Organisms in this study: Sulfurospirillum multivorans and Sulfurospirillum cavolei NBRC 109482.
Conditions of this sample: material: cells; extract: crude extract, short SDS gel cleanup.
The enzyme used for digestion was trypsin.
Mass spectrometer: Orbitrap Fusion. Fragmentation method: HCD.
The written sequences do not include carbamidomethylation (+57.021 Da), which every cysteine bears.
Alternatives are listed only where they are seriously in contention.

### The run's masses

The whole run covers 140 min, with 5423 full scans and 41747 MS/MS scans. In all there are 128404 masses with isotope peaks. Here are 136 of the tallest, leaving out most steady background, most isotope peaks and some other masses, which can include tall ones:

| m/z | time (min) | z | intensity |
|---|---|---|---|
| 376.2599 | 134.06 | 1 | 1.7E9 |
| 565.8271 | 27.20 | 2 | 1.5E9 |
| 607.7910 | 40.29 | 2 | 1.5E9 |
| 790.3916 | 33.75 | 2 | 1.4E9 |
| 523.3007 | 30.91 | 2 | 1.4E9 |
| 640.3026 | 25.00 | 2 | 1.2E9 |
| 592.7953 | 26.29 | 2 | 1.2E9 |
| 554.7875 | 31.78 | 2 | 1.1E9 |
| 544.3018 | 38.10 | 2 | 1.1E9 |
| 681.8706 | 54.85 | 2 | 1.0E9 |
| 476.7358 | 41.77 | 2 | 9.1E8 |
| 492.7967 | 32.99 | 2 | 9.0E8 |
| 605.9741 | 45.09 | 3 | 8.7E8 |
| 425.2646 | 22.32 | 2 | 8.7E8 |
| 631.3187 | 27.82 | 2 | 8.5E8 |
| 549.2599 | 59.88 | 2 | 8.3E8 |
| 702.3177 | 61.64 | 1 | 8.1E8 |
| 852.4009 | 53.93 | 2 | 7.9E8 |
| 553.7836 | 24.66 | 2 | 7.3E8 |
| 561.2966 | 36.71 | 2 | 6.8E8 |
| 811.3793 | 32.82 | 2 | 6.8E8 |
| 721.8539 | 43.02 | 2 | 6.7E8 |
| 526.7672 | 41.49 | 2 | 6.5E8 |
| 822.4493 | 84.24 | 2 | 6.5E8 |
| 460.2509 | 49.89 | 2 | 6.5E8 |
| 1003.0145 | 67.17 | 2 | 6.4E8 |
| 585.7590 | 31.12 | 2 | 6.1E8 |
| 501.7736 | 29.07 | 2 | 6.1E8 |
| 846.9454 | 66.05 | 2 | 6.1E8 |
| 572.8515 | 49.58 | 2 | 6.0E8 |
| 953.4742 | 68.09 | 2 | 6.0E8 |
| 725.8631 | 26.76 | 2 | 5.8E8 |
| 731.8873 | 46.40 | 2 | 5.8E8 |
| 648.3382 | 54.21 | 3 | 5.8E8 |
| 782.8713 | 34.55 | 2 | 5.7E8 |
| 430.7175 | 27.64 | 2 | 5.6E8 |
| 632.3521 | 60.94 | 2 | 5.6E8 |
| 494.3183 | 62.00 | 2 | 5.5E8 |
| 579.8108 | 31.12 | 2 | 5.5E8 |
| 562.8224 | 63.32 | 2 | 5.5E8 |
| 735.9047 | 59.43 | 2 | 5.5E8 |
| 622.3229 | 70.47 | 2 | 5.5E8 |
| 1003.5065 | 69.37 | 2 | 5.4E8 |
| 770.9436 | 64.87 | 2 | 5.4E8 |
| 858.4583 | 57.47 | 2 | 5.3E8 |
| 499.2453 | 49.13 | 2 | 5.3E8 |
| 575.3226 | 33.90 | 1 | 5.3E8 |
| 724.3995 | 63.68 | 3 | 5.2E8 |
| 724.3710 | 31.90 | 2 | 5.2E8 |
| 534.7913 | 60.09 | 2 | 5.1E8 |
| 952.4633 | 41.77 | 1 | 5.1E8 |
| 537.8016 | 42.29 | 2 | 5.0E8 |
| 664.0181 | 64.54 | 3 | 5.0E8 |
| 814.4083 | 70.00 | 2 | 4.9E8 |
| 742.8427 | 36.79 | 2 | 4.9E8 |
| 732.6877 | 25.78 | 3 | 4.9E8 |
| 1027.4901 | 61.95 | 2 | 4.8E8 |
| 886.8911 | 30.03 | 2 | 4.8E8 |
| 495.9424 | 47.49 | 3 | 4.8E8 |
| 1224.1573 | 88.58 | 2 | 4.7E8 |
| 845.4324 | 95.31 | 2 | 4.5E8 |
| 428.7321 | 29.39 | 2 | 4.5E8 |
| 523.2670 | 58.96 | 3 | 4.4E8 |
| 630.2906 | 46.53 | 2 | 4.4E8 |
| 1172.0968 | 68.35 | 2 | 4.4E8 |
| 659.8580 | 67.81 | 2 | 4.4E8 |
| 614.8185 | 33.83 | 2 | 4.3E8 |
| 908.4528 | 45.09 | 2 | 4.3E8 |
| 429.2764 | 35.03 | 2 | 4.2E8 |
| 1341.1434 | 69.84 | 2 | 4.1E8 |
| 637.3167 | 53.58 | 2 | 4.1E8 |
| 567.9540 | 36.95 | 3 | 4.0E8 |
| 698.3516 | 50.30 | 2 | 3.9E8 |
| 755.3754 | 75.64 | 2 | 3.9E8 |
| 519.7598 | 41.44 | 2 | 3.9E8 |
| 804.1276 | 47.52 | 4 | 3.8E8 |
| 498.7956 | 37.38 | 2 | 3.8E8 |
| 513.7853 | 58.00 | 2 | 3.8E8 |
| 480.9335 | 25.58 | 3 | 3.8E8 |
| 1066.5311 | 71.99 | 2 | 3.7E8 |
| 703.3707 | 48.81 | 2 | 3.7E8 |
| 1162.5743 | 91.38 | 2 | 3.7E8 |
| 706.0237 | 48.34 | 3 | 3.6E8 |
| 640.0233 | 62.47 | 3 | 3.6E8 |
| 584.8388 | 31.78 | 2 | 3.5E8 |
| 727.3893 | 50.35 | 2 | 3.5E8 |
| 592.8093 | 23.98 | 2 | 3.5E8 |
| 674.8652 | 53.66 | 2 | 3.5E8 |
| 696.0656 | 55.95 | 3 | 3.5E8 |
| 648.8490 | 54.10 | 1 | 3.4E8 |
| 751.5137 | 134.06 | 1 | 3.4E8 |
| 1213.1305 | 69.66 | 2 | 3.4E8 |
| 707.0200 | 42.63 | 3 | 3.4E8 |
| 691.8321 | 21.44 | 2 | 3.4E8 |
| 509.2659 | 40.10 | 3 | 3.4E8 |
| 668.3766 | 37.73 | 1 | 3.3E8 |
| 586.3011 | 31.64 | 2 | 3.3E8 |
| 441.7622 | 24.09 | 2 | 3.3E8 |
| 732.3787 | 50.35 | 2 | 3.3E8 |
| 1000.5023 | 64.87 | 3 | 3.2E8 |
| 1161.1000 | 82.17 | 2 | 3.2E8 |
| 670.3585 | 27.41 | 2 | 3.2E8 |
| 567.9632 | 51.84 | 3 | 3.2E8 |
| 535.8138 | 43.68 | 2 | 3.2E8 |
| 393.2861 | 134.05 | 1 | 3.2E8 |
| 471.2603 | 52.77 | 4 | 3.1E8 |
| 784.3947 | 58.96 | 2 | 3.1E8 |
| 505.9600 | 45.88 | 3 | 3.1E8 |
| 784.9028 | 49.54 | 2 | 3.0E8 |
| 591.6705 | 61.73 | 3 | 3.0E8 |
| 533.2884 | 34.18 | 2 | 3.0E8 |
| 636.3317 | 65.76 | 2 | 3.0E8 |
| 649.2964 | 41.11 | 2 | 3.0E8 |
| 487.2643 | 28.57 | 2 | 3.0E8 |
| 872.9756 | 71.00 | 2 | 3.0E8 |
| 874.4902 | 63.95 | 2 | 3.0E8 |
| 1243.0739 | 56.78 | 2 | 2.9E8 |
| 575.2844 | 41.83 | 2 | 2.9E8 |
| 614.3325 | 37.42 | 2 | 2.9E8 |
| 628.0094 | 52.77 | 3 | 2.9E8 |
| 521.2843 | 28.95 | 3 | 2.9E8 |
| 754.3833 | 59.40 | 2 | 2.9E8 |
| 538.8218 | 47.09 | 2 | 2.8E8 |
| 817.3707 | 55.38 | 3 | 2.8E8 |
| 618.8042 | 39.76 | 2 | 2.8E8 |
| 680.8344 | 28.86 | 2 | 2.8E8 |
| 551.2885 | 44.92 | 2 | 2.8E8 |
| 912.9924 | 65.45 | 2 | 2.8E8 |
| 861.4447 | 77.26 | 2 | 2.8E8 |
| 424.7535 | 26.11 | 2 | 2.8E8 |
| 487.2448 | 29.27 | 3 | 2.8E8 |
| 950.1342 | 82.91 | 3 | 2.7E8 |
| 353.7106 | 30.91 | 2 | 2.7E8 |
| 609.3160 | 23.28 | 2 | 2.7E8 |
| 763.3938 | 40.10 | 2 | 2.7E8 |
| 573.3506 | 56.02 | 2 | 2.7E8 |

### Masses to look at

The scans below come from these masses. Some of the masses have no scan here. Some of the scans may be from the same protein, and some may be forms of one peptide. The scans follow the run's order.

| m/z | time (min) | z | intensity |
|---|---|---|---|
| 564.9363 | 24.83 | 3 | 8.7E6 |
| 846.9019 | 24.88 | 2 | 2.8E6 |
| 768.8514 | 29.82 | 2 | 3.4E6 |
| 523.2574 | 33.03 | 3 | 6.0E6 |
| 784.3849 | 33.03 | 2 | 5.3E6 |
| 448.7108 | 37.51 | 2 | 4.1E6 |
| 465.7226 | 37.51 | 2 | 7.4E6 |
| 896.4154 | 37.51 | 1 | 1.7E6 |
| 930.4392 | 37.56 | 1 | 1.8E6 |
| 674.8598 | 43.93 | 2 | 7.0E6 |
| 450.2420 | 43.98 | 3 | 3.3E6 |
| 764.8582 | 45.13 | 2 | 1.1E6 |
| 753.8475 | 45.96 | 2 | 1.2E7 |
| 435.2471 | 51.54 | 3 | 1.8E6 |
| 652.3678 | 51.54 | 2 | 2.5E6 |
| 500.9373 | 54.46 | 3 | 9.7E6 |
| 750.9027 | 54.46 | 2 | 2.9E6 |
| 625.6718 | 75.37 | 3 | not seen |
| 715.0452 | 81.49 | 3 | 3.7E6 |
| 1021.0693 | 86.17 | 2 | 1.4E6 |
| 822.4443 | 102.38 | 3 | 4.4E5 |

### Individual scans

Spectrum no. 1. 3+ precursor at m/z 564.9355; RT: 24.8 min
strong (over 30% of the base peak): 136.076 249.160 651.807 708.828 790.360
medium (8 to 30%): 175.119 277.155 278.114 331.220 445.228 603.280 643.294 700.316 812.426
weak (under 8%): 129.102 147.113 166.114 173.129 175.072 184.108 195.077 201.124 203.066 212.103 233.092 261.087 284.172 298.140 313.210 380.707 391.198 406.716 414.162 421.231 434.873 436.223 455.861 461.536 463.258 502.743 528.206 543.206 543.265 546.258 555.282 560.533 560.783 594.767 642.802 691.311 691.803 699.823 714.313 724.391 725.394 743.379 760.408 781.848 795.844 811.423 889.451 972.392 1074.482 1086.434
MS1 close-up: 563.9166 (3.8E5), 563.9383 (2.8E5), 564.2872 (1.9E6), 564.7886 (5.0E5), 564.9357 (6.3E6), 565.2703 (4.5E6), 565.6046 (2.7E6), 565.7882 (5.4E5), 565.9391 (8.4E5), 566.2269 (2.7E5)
Peaks accounted for: 175.119 is y1 | 331.220 is y2 | 166.114 is y2^2 | 760.408 is y6 | 380.707 is y6^2 | 889.451 is y7 | 445.228 is y7^2 | 502.743 is y8^2 | 546.258 is y9^2 | 603.280 is y10^2 | 651.807 is y11^2 | 434.873 is y11^3 | 708.828 is y12^2 | 790.360 is y13^2 | 277.155 is b2 | 391.198 is b3 | 313.210 is y2-H2O | 543.265 is y4-NH3 | 743.379 is y6-NH3 | 436.223 is y7-H2O^2 | 1074.482 is y9-NH3 | 594.767 is y10-NH3^2 | 642.802 is y11-H2O^2 | 643.294 is y11-NH3^2 | 699.823 is y12-H2O^2 | 700.316 is y12-NH3^2 | 781.848 is y13-NH3^2 | 249.160 is a2 | 173.129 is internal SI-CO | 175.072 is internal SD-CO | 184.108 is internal NP-CO | 201.124 is internal SI | 203.066 is internal SD | 212.103 is internal NP | 278.114 is internal YN | 414.162 is internal PNSD | 543.206 is internal PNSDE | 136.076 is Imm-Y
Peptide call: IYNPNSDESINDRR, 0.99
Source protein: Ribonucleoside-diphosphate reductase subunit beta (nrdB, A0AA86AIW3)

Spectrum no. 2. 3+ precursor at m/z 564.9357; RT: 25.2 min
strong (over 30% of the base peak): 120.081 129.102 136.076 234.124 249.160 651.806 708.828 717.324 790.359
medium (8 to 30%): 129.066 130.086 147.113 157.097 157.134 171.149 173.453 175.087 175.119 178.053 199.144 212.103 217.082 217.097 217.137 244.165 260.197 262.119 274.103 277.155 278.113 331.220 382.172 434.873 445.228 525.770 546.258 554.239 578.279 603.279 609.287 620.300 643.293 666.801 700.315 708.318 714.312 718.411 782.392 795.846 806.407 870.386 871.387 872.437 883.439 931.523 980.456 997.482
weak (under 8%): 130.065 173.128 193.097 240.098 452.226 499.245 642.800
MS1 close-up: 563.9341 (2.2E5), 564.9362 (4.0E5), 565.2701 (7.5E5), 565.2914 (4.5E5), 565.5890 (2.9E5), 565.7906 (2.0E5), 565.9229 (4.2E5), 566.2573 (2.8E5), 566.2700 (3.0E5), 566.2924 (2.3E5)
The same precursor as scan 1 and at about the same time. Shared peaks include that scan's y2, y7^2, y9^2, y10^2, y11^2, y11^3, y12^2 and y13^2.
Peaks accounted for: 175.119 is y1 | 331.220 is y2 | 445.228 is y7^2 | 546.258 is y9^2 | 603.279 is y10^2 | 651.806 is y11^2 | 434.873 is y11^3 | 708.828 is y12^2 | 790.359 is y13^2 | 277.155 is b2 | 642.800 is y11-H2O^2 | 643.293 is y11-NH3^2 | 700.315 is y12-NH3^2 | 249.160 is a2 | 212.103 is internal NP | 217.082 is internal ES | 278.113 is internal YN | 136.076 is Imm-Y
Peptide call: IYNPNSDESINDRR, 0.99
Source protein: Ribonucleoside-diphosphate reductase subunit beta (nrdB, A0AA86AIW3)

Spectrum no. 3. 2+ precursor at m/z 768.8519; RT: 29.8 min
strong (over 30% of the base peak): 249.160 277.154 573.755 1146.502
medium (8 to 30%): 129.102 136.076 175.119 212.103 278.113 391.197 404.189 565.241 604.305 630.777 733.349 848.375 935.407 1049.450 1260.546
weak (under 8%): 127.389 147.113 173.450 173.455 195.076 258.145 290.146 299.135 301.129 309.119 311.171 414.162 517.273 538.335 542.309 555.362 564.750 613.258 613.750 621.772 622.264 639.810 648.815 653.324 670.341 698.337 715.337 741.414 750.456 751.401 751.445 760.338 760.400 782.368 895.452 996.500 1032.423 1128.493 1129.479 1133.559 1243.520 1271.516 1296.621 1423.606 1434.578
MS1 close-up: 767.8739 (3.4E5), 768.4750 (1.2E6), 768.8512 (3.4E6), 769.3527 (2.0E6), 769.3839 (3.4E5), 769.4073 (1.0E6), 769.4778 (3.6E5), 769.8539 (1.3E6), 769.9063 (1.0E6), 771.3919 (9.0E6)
Against scan 1, the neutral mass is about 156.10 Da lighter. Shared peaks include that scan's b2, b3 and y1. Moved by the same mass, divided by the ion's charge: scan 1's y6 to 604.305 (y5 here), y7 to 733.349 (y6 here), y11^2 to 573.755 (y10^2 here), y12^2 to 630.777 (y11^2 here).
Peaks accounted for: 175.119 is y1 | 290.146 is y2 | 404.189 is y3 | 517.273 is y4 | 604.305 is y5 | 733.349 is y6 | 848.375 is y7 | 935.407 is y8 | 1049.450 is y9 | 1146.502 is y10 | 573.755 is y10^2 | 1260.546 is y11 | 630.777 is y11^2 | 1423.606 is y12 | 277.154 is b2 | 391.197 is b3 | 715.337 is y6-H2O | 1032.423 is y9-NH3 | 1128.493 is y10-H2O | 1129.479 is y10-NH3 | 564.750 is y10-H2O^2 | 565.241 is y10-NH3^2 | 1243.520 is y11-NH3 | 621.772 is y11-H2O^2 | 622.264 is y11-NH3^2 | 249.160 is a2 | 760.338 is prec-NH3^2 | 212.103 is internal NP | 278.113 is internal YN | 299.135 is internal PNS | 414.162 is internal PNSD | 136.076 is Imm-Y
Peptide call: IYNPNSDESINDR, 0.99
Source protein: Ribonucleoside-diphosphate reductase subunit beta (nrdB, A0AA86AIW3)

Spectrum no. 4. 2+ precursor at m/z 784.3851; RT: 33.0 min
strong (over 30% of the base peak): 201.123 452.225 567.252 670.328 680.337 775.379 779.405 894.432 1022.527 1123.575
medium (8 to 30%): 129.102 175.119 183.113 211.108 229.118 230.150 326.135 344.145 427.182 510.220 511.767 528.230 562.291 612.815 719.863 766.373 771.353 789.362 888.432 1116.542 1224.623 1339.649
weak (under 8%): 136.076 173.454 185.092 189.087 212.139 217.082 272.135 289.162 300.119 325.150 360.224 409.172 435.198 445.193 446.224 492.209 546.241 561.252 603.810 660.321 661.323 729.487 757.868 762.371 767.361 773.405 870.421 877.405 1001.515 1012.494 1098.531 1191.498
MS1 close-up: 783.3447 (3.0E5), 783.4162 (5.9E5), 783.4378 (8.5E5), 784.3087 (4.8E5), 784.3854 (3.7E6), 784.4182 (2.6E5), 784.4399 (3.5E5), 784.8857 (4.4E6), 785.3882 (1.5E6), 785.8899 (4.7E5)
Peaks accounted for: 175.119 is y1 | 289.162 is y2 | 452.225 is y3 | 567.252 is y4 | 680.337 is y5 | 779.405 is y6 | 894.432 is y7 | 1022.527 is y8 | 511.767 is y8^2 | 1123.575 is y9 | 562.291 is y9^2 | 1224.623 is y10 | 612.815 is y10^2 | 1339.649 is y11 | 670.328 is y11^2 | 719.863 is y12^2 | 229.118 is b2 | 344.145 is b3 | 445.193 is b4 | 546.241 is b5 | 789.362 is b7 | 888.432 is b8 | 1001.515 is b9 | 1116.542 is b10 | 272.135 is y2-NH3 | 435.198 is y3-NH3 | 762.371 is y6-NH3 | 877.405 is y7-NH3 | 603.810 is y10-H2O^2 | 661.323 is y11-H2O^2 | 211.108 is b2-H2O | 326.135 is b3-H2O | 427.182 is b4-H2O | 528.230 is b5-H2O | 771.353 is b7-H2O | 870.421 is b8-H2O | 1098.531 is b10-H2O | 201.123 is a2 | 775.379 is prec-H2O^2 | 189.087 is internal DT-CO | 212.139 is internal TK-H2O | 217.082 is internal DT | 230.150 is internal TK | 446.224 is internal DTTK | 136.076 is Imm-Y
Peptide call: EVDTTKDVIDYNR, 0.99
Source protein: Ribonucleoside-diphosphate reductase subunit beta (nrdB, A0AA86AIW3)

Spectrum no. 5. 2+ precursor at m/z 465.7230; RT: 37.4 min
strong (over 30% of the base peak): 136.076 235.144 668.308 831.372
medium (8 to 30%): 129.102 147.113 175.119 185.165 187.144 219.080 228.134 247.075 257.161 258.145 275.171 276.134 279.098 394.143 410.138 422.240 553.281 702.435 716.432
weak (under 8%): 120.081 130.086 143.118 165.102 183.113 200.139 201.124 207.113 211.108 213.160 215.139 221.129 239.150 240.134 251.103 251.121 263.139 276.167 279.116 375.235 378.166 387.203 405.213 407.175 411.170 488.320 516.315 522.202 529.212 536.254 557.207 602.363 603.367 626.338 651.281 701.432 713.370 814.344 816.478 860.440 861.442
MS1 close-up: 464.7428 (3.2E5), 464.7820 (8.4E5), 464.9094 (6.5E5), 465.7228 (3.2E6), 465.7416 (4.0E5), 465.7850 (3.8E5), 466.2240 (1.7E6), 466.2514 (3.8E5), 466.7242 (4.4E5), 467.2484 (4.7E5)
Peaks accounted for: 147.113 is y1 | 275.171 is y2 | 422.240 is y3 | 553.281 is y4 | 668.308 is y5 | 831.372 is y6 | 263.139 is b2 | 378.166 is b3 | 129.102 is y1-H2O | 130.086 is y1-NH3 | 257.161 is y2-H2O | 258.145 is y2-NH3 | 405.213 is y3-NH3 | 536.254 is y4-NH3 | 651.281 is y5-NH3 | 814.344 is y6-NH3 | 235.144 is a2 | 219.080 is internal DM-CO | 247.075 is internal DM | 251.103 is internal YD-CO | 251.121 is internal MF-CO | 276.134 is internal FQ | 279.098 is internal YD | 279.116 is internal MF | 394.143 is internal DMF | 407.175 is internal MFQ | 410.138 is internal YDM | 522.202 is internal DMFQ | 557.207 is internal YDMF | 120.081 is Imm-F | 136.076 is Imm-Y
Peptide call: VYDMFQK, 0.99
Source protein: Ribonucleoside-diphosphate reductase subunit beta (nrdB, A0AA86AIW3)

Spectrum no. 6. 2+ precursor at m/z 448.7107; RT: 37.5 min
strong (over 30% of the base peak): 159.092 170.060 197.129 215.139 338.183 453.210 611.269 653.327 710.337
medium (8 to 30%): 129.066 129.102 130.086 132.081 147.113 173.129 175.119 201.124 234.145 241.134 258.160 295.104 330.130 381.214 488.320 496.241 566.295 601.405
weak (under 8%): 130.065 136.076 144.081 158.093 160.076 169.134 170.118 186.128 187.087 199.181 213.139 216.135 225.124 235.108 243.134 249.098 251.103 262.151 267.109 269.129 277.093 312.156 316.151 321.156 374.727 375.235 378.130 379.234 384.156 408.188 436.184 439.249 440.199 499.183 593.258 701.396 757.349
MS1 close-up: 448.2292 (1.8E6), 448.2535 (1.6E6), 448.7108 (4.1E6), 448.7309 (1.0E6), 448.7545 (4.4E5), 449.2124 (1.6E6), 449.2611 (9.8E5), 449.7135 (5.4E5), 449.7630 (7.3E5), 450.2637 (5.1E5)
Peaks accounted for: 147.113 is y1 | 234.145 is y2 | 381.214 is y3 | 496.241 is y4 | 611.269 is y5 | 710.337 is y6 | 129.102 is y1-H2O | 130.086 is y1-NH3 | 216.135 is y2-H2O | 593.258 is y5-H2O | 258.160 is a2 | 440.199 is prec-NH3^2 | 330.130 is internal VDD | 378.130 is internal DDF | 159.092 is Imm-W
Peptide call: WVDDFSK, 0.99
Source protein: Ribonucleoside-diphosphate reductase subunit beta (nrdB, A0AA86AIW3)

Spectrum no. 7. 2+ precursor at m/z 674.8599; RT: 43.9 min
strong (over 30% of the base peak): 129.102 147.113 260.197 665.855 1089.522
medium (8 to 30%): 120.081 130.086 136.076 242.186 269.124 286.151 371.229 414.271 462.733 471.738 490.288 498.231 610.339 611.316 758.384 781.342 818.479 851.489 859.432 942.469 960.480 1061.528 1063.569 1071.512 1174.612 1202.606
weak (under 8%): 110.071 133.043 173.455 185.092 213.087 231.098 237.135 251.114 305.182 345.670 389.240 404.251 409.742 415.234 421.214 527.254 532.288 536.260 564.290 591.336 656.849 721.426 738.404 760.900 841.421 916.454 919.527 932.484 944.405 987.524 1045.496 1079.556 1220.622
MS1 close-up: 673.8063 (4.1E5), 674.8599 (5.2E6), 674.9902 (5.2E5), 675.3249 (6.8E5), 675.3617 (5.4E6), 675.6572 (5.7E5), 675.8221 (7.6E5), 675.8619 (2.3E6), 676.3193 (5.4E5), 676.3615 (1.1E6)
Peaks accounted for: 147.113 is y1 | 260.197 is y2 | 389.240 is y3 | 490.288 is y4 | 591.336 is y5 | 738.404 is y6 | 851.489 is y7 | 1063.569 is y9 | 532.288 is y9^2 | 610.339 is y10^2 | 286.151 is b2 | 498.231 is b4 | 611.316 is b5 | 758.384 is b6 | 859.432 is b7 | 960.480 is b8 | 1089.522 is b9 | 1202.606 is b10 | 129.102 is y1-H2O | 130.086 is y1-NH3 | 242.186 is y2-H2O | 371.229 is y3-H2O | 269.124 is b2-NH3 | 841.421 is b7-H2O | 421.214 is b7-H2O^2 | 942.469 is b8-H2O | 471.738 is b8-H2O^2 | 1071.512 is b9-H2O | 536.260 is b9-H2O^2 | 932.484 is a8 | 1061.528 is a9 | 1174.612 is a10 | 665.855 is prec-H2O^2 | 185.092 is internal PD-CO | 213.087 is internal PD | 231.098 is internal TE | 120.081 is Imm-F
Peptide call: ERPDLFTTELK, 0.99
Source protein: Ribonucleoside-diphosphate reductase subunit beta (nrdB, A0AA86AIW3)

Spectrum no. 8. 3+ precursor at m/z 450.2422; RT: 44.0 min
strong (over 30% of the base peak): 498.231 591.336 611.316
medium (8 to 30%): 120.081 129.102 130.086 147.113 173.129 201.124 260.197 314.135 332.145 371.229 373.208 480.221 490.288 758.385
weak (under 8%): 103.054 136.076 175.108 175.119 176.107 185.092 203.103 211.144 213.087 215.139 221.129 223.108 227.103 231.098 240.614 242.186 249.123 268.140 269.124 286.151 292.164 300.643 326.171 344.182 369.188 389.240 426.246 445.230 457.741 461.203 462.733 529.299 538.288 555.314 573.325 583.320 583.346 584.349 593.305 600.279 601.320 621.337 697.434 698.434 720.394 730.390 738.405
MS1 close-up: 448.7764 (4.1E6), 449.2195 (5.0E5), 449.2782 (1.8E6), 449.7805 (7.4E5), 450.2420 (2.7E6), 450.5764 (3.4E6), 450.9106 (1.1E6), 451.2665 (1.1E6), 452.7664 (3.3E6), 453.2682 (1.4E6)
Same neutral mass as scan 7, in a different charge state and at about the same time. Shared peaks include scan 7's b5, b6, y1, y2, y3, y4, y5 and y6.
Peaks accounted for: 147.113 is y1 | 260.197 is y2 | 389.240 is y3 | 490.288 is y4 | 591.336 is y5 | 738.405 is y6 | 426.246 is y7^2 | 286.151 is b2 | 498.231 is b4 | 611.316 is b5 | 758.385 is b6 | 129.102 is y1-H2O | 130.086 is y1-NH3 | 242.186 is y2-H2O | 371.229 is y3-H2O | 573.325 is y5-H2O | 720.394 is y6-H2O | 268.140 is b2-H2O | 269.124 is b2-NH3 | 480.221 is b4-H2O | 240.614 is b4-H2O^2 | 593.305 is b5-H2O | 583.320 is a5 | 730.390 is a6 | 175.108 is internal TT-CO | 185.092 is internal PD-CO | 203.103 is internal TT | 213.087 is internal PD | 221.129 is internal FT-CO | 231.098 is internal TE | 249.123 is internal FT | 314.135 is internal TTE-H2O | 326.171 is internal PDL | 332.145 is internal TTE | 344.182 is internal TEL | 369.188 is internal RPD | 445.230 is internal TTEL | 120.081 is Imm-F
Peptide call: ERPDLFTTELK, 0.99
Source protein: Ribonucleoside-diphosphate reductase subunit beta (nrdB, A0AA86AIW3)

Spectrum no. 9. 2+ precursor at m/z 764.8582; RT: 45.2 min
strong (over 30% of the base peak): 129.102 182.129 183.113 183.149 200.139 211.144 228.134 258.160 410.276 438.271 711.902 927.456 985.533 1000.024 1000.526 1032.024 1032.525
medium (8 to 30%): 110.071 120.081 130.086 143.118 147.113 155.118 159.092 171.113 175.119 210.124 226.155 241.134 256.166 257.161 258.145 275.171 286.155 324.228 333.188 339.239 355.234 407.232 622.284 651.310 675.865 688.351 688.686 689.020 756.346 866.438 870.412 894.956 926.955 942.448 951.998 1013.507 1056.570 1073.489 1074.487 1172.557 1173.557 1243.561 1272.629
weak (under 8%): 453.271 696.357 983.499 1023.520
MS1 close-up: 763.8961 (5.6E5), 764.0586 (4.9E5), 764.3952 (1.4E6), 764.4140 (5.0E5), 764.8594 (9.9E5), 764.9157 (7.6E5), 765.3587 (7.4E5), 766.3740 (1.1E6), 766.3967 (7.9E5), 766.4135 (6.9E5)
Compared with scan 6, this peptide measures about 632.30 Da heavier. Shared peaks include scan 6's y1. Shifted by that mass: scan 6's y2 to 866.438 (y7 here), y3 to 1013.507 (y8 here), y5 to 1243.561 (y10 here).
Peaks accounted for: 147.113 is y1 | 275.171 is y2 | 651.310 is y5 | 866.438 is y7 | 1013.507 is y8 | 1243.561 is y10 | 622.284 is y10^2 | 286.155 is b2 | 129.102 is y1-H2O | 130.086 is y1-NH3 | 257.161 is y2-H2O | 258.145 is y2-NH3 | 258.160 is a2 | 756.346 is prec-NH3^2 | 120.081 is Imm-F | 159.092 is Imm-W
Peptide call: WVDDFSKFNDQK, 0.90
Source protein: Ribonucleoside-diphosphate reductase subunit beta (nrdB, A0AA86AIW3)

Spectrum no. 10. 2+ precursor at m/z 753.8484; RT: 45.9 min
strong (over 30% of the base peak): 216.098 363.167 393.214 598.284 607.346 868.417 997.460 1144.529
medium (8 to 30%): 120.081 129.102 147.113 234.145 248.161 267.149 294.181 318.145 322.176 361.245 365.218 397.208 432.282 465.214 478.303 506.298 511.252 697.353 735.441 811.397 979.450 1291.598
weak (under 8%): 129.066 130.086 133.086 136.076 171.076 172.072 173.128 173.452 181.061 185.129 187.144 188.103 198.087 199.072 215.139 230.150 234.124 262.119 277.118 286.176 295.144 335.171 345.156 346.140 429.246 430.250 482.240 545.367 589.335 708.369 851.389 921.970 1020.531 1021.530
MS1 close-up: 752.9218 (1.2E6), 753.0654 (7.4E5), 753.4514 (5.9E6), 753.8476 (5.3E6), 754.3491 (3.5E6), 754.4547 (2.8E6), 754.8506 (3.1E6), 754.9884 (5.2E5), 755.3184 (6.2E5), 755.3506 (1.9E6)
Peaks accounted for: 147.113 is y1 | 234.145 is y2 | 397.208 is y3 | 511.252 is y4 | 598.284 is y5 | 697.353 is y6 | 811.397 is y7 | 868.417 is y8 | 997.460 is y9 | 1144.529 is y10 | 1291.598 is y11 | 216.098 is b2 | 363.167 is b3 | 129.102 is y1-H2O | 130.086 is y1-NH3 | 851.389 is y8-NH3 | 979.450 is y9-H2O | 198.087 is b2-H2O | 199.072 is b2-NH3 | 345.156 is b3-H2O | 346.140 is b3-NH3 | 188.103 is a2 | 335.171 is a3 | 172.072 is internal GN | 234.124 is internal NF-CO | 262.119 is internal NF | 267.149 is internal FF-CO | 277.118 is internal FE | 295.144 is internal FF | 120.081 is Imm-F | 136.076 is Imm-Y
Peptide call: TNFFEGNVSNYSK, 0.99
Source protein: Ribonucleoside-diphosphate reductase subunit beta (nrdB, A0AA86AIW3)

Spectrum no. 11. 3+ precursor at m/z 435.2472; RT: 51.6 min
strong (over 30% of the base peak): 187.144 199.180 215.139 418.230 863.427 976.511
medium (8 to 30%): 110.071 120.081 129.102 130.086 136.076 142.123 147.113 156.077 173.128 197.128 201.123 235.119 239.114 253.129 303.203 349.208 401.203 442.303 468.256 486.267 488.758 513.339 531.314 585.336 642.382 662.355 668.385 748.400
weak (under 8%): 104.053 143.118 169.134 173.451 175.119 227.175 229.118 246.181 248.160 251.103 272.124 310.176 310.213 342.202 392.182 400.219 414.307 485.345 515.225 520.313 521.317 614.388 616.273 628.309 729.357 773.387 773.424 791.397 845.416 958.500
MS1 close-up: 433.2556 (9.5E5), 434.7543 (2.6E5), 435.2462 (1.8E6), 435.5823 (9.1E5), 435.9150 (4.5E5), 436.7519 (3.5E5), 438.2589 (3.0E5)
Peaks accounted for: 147.113 is y1 | 248.160 is y2 | 349.208 is y3 | 486.267 is y4 | 585.336 is y5 | 748.400 is y6 | 863.427 is y7 | 976.511 is y8 | 488.758 is y8^2 | 215.139 is b2 | 129.102 is y1-H2O | 130.086 is y1-NH3 | 468.256 is y4-H2O | 845.416 is y7-H2O | 958.500 is y8-H2O | 197.128 is b2-H2O | 310.213 is b3-H2O | 187.144 is a2 | 199.180 is internal LL-CO | 201.123 is internal LD-CO | 227.175 is internal LL | 229.118 is internal LD | 239.114 is internal HT | 342.202 is internal LLD | 392.182 is internal LDY | 515.225 is internal DYVH | 110.071 is Imm-H | 136.076 is Imm-Y
Peptide call: ITLLDYVHTTK, 0.99
Source protein: Response regulator (SMUL_2080, A0AA86E059)

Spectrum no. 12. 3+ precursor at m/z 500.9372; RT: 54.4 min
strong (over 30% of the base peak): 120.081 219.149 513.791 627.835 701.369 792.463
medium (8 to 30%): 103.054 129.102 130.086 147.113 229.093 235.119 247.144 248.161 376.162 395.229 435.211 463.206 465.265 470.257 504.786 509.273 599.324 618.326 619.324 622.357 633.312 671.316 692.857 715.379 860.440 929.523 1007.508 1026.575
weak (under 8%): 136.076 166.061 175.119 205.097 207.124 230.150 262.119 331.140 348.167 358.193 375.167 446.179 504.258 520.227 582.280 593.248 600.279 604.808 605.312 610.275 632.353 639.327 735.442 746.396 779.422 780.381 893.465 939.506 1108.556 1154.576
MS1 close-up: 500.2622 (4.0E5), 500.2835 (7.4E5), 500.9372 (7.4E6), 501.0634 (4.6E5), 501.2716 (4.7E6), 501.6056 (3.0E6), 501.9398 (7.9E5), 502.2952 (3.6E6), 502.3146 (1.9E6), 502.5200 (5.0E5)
Peaks accounted for: 147.113 is y1 | 248.161 is y2 | 395.229 is y3 | 509.273 is y4 | 622.357 is y5 | 735.442 is y6 | 792.463 is y7 | 929.523 is y8 | 465.265 is y8^2 | 1026.575 is y9 | 513.791 is y9^2 | 599.324 is y11^2 | 627.835 is y12^2 | 701.369 is y13^2 | 247.144 is b2 | 129.102 is y1-H2O | 130.086 is y1-NH3 | 230.150 is y2-H2O | 504.786 is y9-H2O^2 | 619.324 is y12-NH3^2 | 692.857 is y13-NH3^2 | 618.326 is b12-H2O^2 | 219.149 is a2 | 205.097 is internal FG | 207.124 is internal PH-CO | 229.093 is internal GGN | 235.119 is internal PH | 262.119 is internal NF | 376.162 is internal FGGN | 632.353 is internal PHGILN | 120.081 is Imm-F
Peptide call: VFGGNPHGILNFTK, 0.99
Source protein: Ribonucleoside-diphosphate reductase subunit beta (nrdB, A0AA86AIW3)

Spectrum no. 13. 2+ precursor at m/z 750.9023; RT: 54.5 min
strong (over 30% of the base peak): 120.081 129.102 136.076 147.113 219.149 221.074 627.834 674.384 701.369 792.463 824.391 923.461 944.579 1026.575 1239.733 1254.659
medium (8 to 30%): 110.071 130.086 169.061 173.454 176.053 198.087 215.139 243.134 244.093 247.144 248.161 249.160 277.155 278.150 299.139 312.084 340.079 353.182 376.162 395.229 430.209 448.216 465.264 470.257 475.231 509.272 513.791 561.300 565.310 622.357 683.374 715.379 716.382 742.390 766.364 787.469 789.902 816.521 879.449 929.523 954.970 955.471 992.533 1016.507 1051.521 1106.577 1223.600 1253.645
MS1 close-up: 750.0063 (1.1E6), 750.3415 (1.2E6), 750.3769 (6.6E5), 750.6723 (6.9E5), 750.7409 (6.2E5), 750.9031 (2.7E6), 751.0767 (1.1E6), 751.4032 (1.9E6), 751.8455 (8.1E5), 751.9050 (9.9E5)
Same neutral mass as scan 12, at another charge and at about the same time. The peaks in common include that scan's y5, y7, y8, y8^2, y9, y9^2, y12^2 and y13^2.
Peaks accounted for: 147.113 is y1 | 248.161 is y2 | 395.229 is y3 | 509.272 is y4 | 622.357 is y5 | 792.463 is y7 | 929.523 is y8 | 465.264 is y8^2 | 1026.575 is y9 | 513.791 is y9^2 | 1254.659 is y12 | 627.834 is y12^2 | 701.369 is y13^2 | 247.144 is b2 | 475.231 is b5 | 766.364 is b8 | 879.449 is b9 | 992.533 is b10 | 1106.577 is b11 | 1253.645 is b12 | 129.102 is y1-H2O | 130.086 is y1-NH3 | 219.149 is a2 | 742.390 is prec-NH3^2 | 376.162 is internal FGGN | 110.071 is Imm-H | 120.081 is Imm-F
Peptide call: VFGGNPHGILNFTK, 0.99
Source protein: Ribonucleoside-diphosphate reductase subunit beta (nrdB, A0AA86AIW3)

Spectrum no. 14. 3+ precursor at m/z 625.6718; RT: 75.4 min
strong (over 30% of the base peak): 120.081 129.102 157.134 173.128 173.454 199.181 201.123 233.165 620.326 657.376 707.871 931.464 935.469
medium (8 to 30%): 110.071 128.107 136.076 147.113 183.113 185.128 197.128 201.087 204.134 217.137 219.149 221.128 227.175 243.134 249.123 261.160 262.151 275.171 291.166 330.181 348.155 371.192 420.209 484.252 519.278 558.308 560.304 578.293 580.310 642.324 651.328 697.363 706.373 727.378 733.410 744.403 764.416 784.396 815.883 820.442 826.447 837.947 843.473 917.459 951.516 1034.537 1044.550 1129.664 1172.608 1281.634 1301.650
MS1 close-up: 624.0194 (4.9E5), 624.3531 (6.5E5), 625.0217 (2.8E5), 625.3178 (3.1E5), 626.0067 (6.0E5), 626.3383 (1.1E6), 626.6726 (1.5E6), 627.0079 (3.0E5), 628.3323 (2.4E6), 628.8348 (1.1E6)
Peaks accounted for: 147.113 is y1 | 204.134 is y2 | 275.171 is y3 | 560.304 is y6 | 697.363 is y7 | 784.396 is y8 | 931.464 is y9 | 1044.550 is y10 | 1172.608 is y11 | 1301.650 is y12 | 651.328 is y12^2 | 707.871 is y13^2 | 764.416 is y14^2 | 837.947 is y15^2 | 201.123 is b2 | 129.102 is y1-H2O | 578.293 is y11-NH3^2 | 642.324 is y12-H2O^2 | 183.113 is b2-H2O | 330.181 is b3-H2O | 173.128 is a2 | 199.181 is internal LL-CO | 221.128 is internal TF-CO | 227.175 is internal LL | 233.165 is internal FL-CO | 243.134 is internal LE | 249.123 is internal TF | 261.160 is internal FL | 371.192 is internal LEQ | 110.071 is Imm-H | 120.081 is Imm-F
Peptide call: VTFLLEQLFSHGEVAGK, 0.99
Source protein: Response regulator (SMUL_2080, A0AA86E059)
Probable second peptide in the scan: ALNNALFVVDSLTVESGK, charge 3, m/z 626.34; its peaks: 185.128 is b2 | 291.166 is y3 | 420.209 is y4 | 484.252 is b5 | 519.278 is y5 | 620.326 is y6 | 733.410 is y7 | 744.403 is b7 | 820.442 is y8 | 843.473 is b8 | 935.469 is y9 | 1034.537 is y10

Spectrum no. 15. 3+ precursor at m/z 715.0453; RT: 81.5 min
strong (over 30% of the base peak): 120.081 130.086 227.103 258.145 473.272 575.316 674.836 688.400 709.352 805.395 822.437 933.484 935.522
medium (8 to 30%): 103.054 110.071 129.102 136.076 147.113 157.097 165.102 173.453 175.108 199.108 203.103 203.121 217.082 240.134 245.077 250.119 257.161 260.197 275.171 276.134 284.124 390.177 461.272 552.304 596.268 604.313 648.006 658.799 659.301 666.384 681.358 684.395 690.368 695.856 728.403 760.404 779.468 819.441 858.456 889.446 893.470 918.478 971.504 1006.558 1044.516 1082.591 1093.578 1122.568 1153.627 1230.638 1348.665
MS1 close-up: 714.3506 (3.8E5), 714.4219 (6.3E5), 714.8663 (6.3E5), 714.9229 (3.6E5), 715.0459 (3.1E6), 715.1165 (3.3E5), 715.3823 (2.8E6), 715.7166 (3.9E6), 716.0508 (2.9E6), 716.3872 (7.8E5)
Peaks accounted for: 147.113 is y1 | 275.171 is y2 | 461.272 is y4 | 575.316 is y5 | 688.400 is y6 | 819.441 is y7 | 933.484 is y8 | 245.077 is b2 | 596.268 is b5 | 709.352 is b6 | 822.437 is b7 | 935.522 is b8 | 1082.591 is b9 | 129.102 is y1-H2O | 130.086 is y1-NH3 | 257.161 is y2-H2O | 258.145 is y2-NH3 | 1044.516 is y9-NH3 | 217.082 is a2 | 681.358 is a6 | 276.134 is internal FQ | 390.177 is internal FQN | 110.071 is Imm-H | 120.081 is Imm-F
Peptide call: DEITHLLIFQNMINSVQK, 0.99
Source protein: Ribonucleoside-diphosphate reductase subunit beta (nrdB, A0AA86AIW3)
Probable second peptide in the scan: MVDGVLLLVDAQEGVMPQTK, charge 3, m/z 715.04; its peaks: 473.272 is y4 | 604.313 is y5 | 728.403 is b7 | 760.404 is y7 | 889.446 is y8

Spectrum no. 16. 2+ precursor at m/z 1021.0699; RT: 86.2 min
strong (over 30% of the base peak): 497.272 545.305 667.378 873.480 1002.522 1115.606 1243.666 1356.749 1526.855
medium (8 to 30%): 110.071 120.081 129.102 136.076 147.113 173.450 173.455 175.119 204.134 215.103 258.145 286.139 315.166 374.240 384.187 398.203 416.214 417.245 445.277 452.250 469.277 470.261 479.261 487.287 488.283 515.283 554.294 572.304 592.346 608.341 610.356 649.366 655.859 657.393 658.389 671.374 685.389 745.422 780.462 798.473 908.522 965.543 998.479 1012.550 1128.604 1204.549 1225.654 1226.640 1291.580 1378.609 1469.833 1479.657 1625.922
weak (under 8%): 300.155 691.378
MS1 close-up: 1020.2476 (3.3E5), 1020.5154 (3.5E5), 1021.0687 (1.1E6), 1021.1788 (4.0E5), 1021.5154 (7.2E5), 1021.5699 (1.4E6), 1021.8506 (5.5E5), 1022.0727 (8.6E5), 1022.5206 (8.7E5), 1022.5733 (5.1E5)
Peaks accounted for: 175.119 is y1 | 417.245 is y3 | 488.283 is y4 | 545.305 is y5 | 658.389 is y6 | 745.422 is y7 | 873.480 is y8 | 1002.522 is y9 | 1115.606 is y10 | 1243.666 is y11 | 1356.749 is y12 | 1469.833 is y13 | 1526.855 is y14 | 1625.922 is y15 | 258.145 is b3 | 315.166 is b4 | 416.214 is b5 | 515.283 is b6 | 572.304 is b7 | 685.389 is b8 | 798.473 is b9 | 1225.654 is y11-H2O | 1226.640 is y11-NH3 | 398.203 is b5-H2O | 497.272 is b6-H2O | 554.294 is b7-H2O | 667.378 is b8-H2O | 780.462 is b9-H2O | 908.522 is b10-H2O | 487.287 is a6 | 657.393 is a8 | 1012.550 is prec-NH3^2
Peptide call: GLSGTVGLIQLEQSLGALER, 0.99
Source protein: Response regulator (SMUL_2080, A0AA86E059)

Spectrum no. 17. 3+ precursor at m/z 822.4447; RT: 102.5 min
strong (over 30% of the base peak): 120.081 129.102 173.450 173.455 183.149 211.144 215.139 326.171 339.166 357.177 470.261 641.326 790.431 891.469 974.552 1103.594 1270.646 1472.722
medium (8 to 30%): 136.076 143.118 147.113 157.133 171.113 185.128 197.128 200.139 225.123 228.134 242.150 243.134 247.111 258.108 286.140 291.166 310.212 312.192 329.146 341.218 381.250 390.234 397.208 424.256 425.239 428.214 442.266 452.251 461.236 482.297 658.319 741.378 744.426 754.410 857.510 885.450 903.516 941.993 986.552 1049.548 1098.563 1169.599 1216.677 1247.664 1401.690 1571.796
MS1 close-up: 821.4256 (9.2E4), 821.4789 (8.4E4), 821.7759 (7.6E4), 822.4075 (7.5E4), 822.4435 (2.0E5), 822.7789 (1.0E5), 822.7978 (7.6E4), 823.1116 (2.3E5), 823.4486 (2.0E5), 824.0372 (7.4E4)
Peaks accounted for: 147.113 is y1 | 641.326 is y5 | 754.410 is y6 | 885.450 is y7 | 1098.563 is y9 | 1169.599 is y10 | 1270.646 is y11 | 1401.690 is y12 | 1472.722 is y13 | 1571.796 is y14 | 891.469 is y16^2 | 941.993 is y17^2 | 243.134 is b2 | 357.177 is b3 | 470.261 is b4 | 129.102 is y1-H2O | 1103.594 is y20-NH3^2 | 225.123 is b2-H2O | 339.166 is b3-H2O | 452.251 is b4-H2O | 215.139 is a2 | 442.266 is a4 | 310.212 is internal PIV | 312.192 is internal LTP | 341.218 is internal LNL | 381.250 is internal PIVA
Peptide call: ELNLLTPIVAMTANVMIHDIEK, 0.99
Source protein: Response regulator (SMUL_2080, A0AA86E059)

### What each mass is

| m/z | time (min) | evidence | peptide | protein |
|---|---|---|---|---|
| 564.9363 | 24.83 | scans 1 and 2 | IYNPNSDESINDRR | nrdB |
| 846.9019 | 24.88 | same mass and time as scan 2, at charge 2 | IYNPNSDESINDRR | nrdB |
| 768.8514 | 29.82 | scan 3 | IYNPNSDESINDR | nrdB |
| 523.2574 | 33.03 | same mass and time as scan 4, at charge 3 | EVDTTKDVIDYNR | nrdB |
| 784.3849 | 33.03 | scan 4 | EVDTTKDVIDYNR | nrdB |
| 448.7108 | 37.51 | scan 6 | WVDDFSK | nrdB |
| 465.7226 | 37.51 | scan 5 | VYDMFQK | nrdB |
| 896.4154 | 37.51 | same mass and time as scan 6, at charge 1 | WVDDFSK | nrdB |
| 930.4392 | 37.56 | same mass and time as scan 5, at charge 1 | VYDMFQK | nrdB |
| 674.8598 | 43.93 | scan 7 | ERPDLFTTELK | nrdB |
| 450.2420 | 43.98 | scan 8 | ERPDLFTTELK | nrdB |
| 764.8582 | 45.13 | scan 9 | WVDDFSKFNDQK | nrdB |
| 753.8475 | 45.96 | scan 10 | TNFFEGNVSNYSK | nrdB |
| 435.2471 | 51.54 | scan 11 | ITLLDYVHTTK | Response regulator (A0AA86E059) |
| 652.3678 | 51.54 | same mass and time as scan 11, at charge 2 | ITLLDYVHTTK | Response regulator (A0AA86E059) |
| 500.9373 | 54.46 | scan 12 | VFGGNPHGILNFTK | nrdB |
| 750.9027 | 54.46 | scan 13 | VFGGNPHGILNFTK | nrdB |
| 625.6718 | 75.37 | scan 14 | VTFLLEQLFSHGEVAGK | Response regulator (A0AA86E059) |
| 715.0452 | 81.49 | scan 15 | DEITHLLIFQNMINSVQK | nrdB |
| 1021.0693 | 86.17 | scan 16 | GLSGTVGLIQLEQSLGALER | Response regulator (A0AA86E059) |
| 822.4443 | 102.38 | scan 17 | ELNLLTPIVAMTANVMIHDIEK | Response regulator (A0AA86E059) |

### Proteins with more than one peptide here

- Scans 1, 2, 3, 4, 5, 6, 7, 8, 9, 10, 12, 13 and 15: 10 peptides of Ribonucleoside-diphosphate reductase subunit beta (nrdB, A0AA86AIW3). These scans cover residues 6-33, 55-67, 217-245, 248-254 and 308-332 of its 340 residues.
- Scans 11, 14, 16 and 17: 4 peptides of Response regulator (SMUL_2080, A0AA86E059). These scans cover residues 137-158, 251-281 and 353-369 of its 401 residues.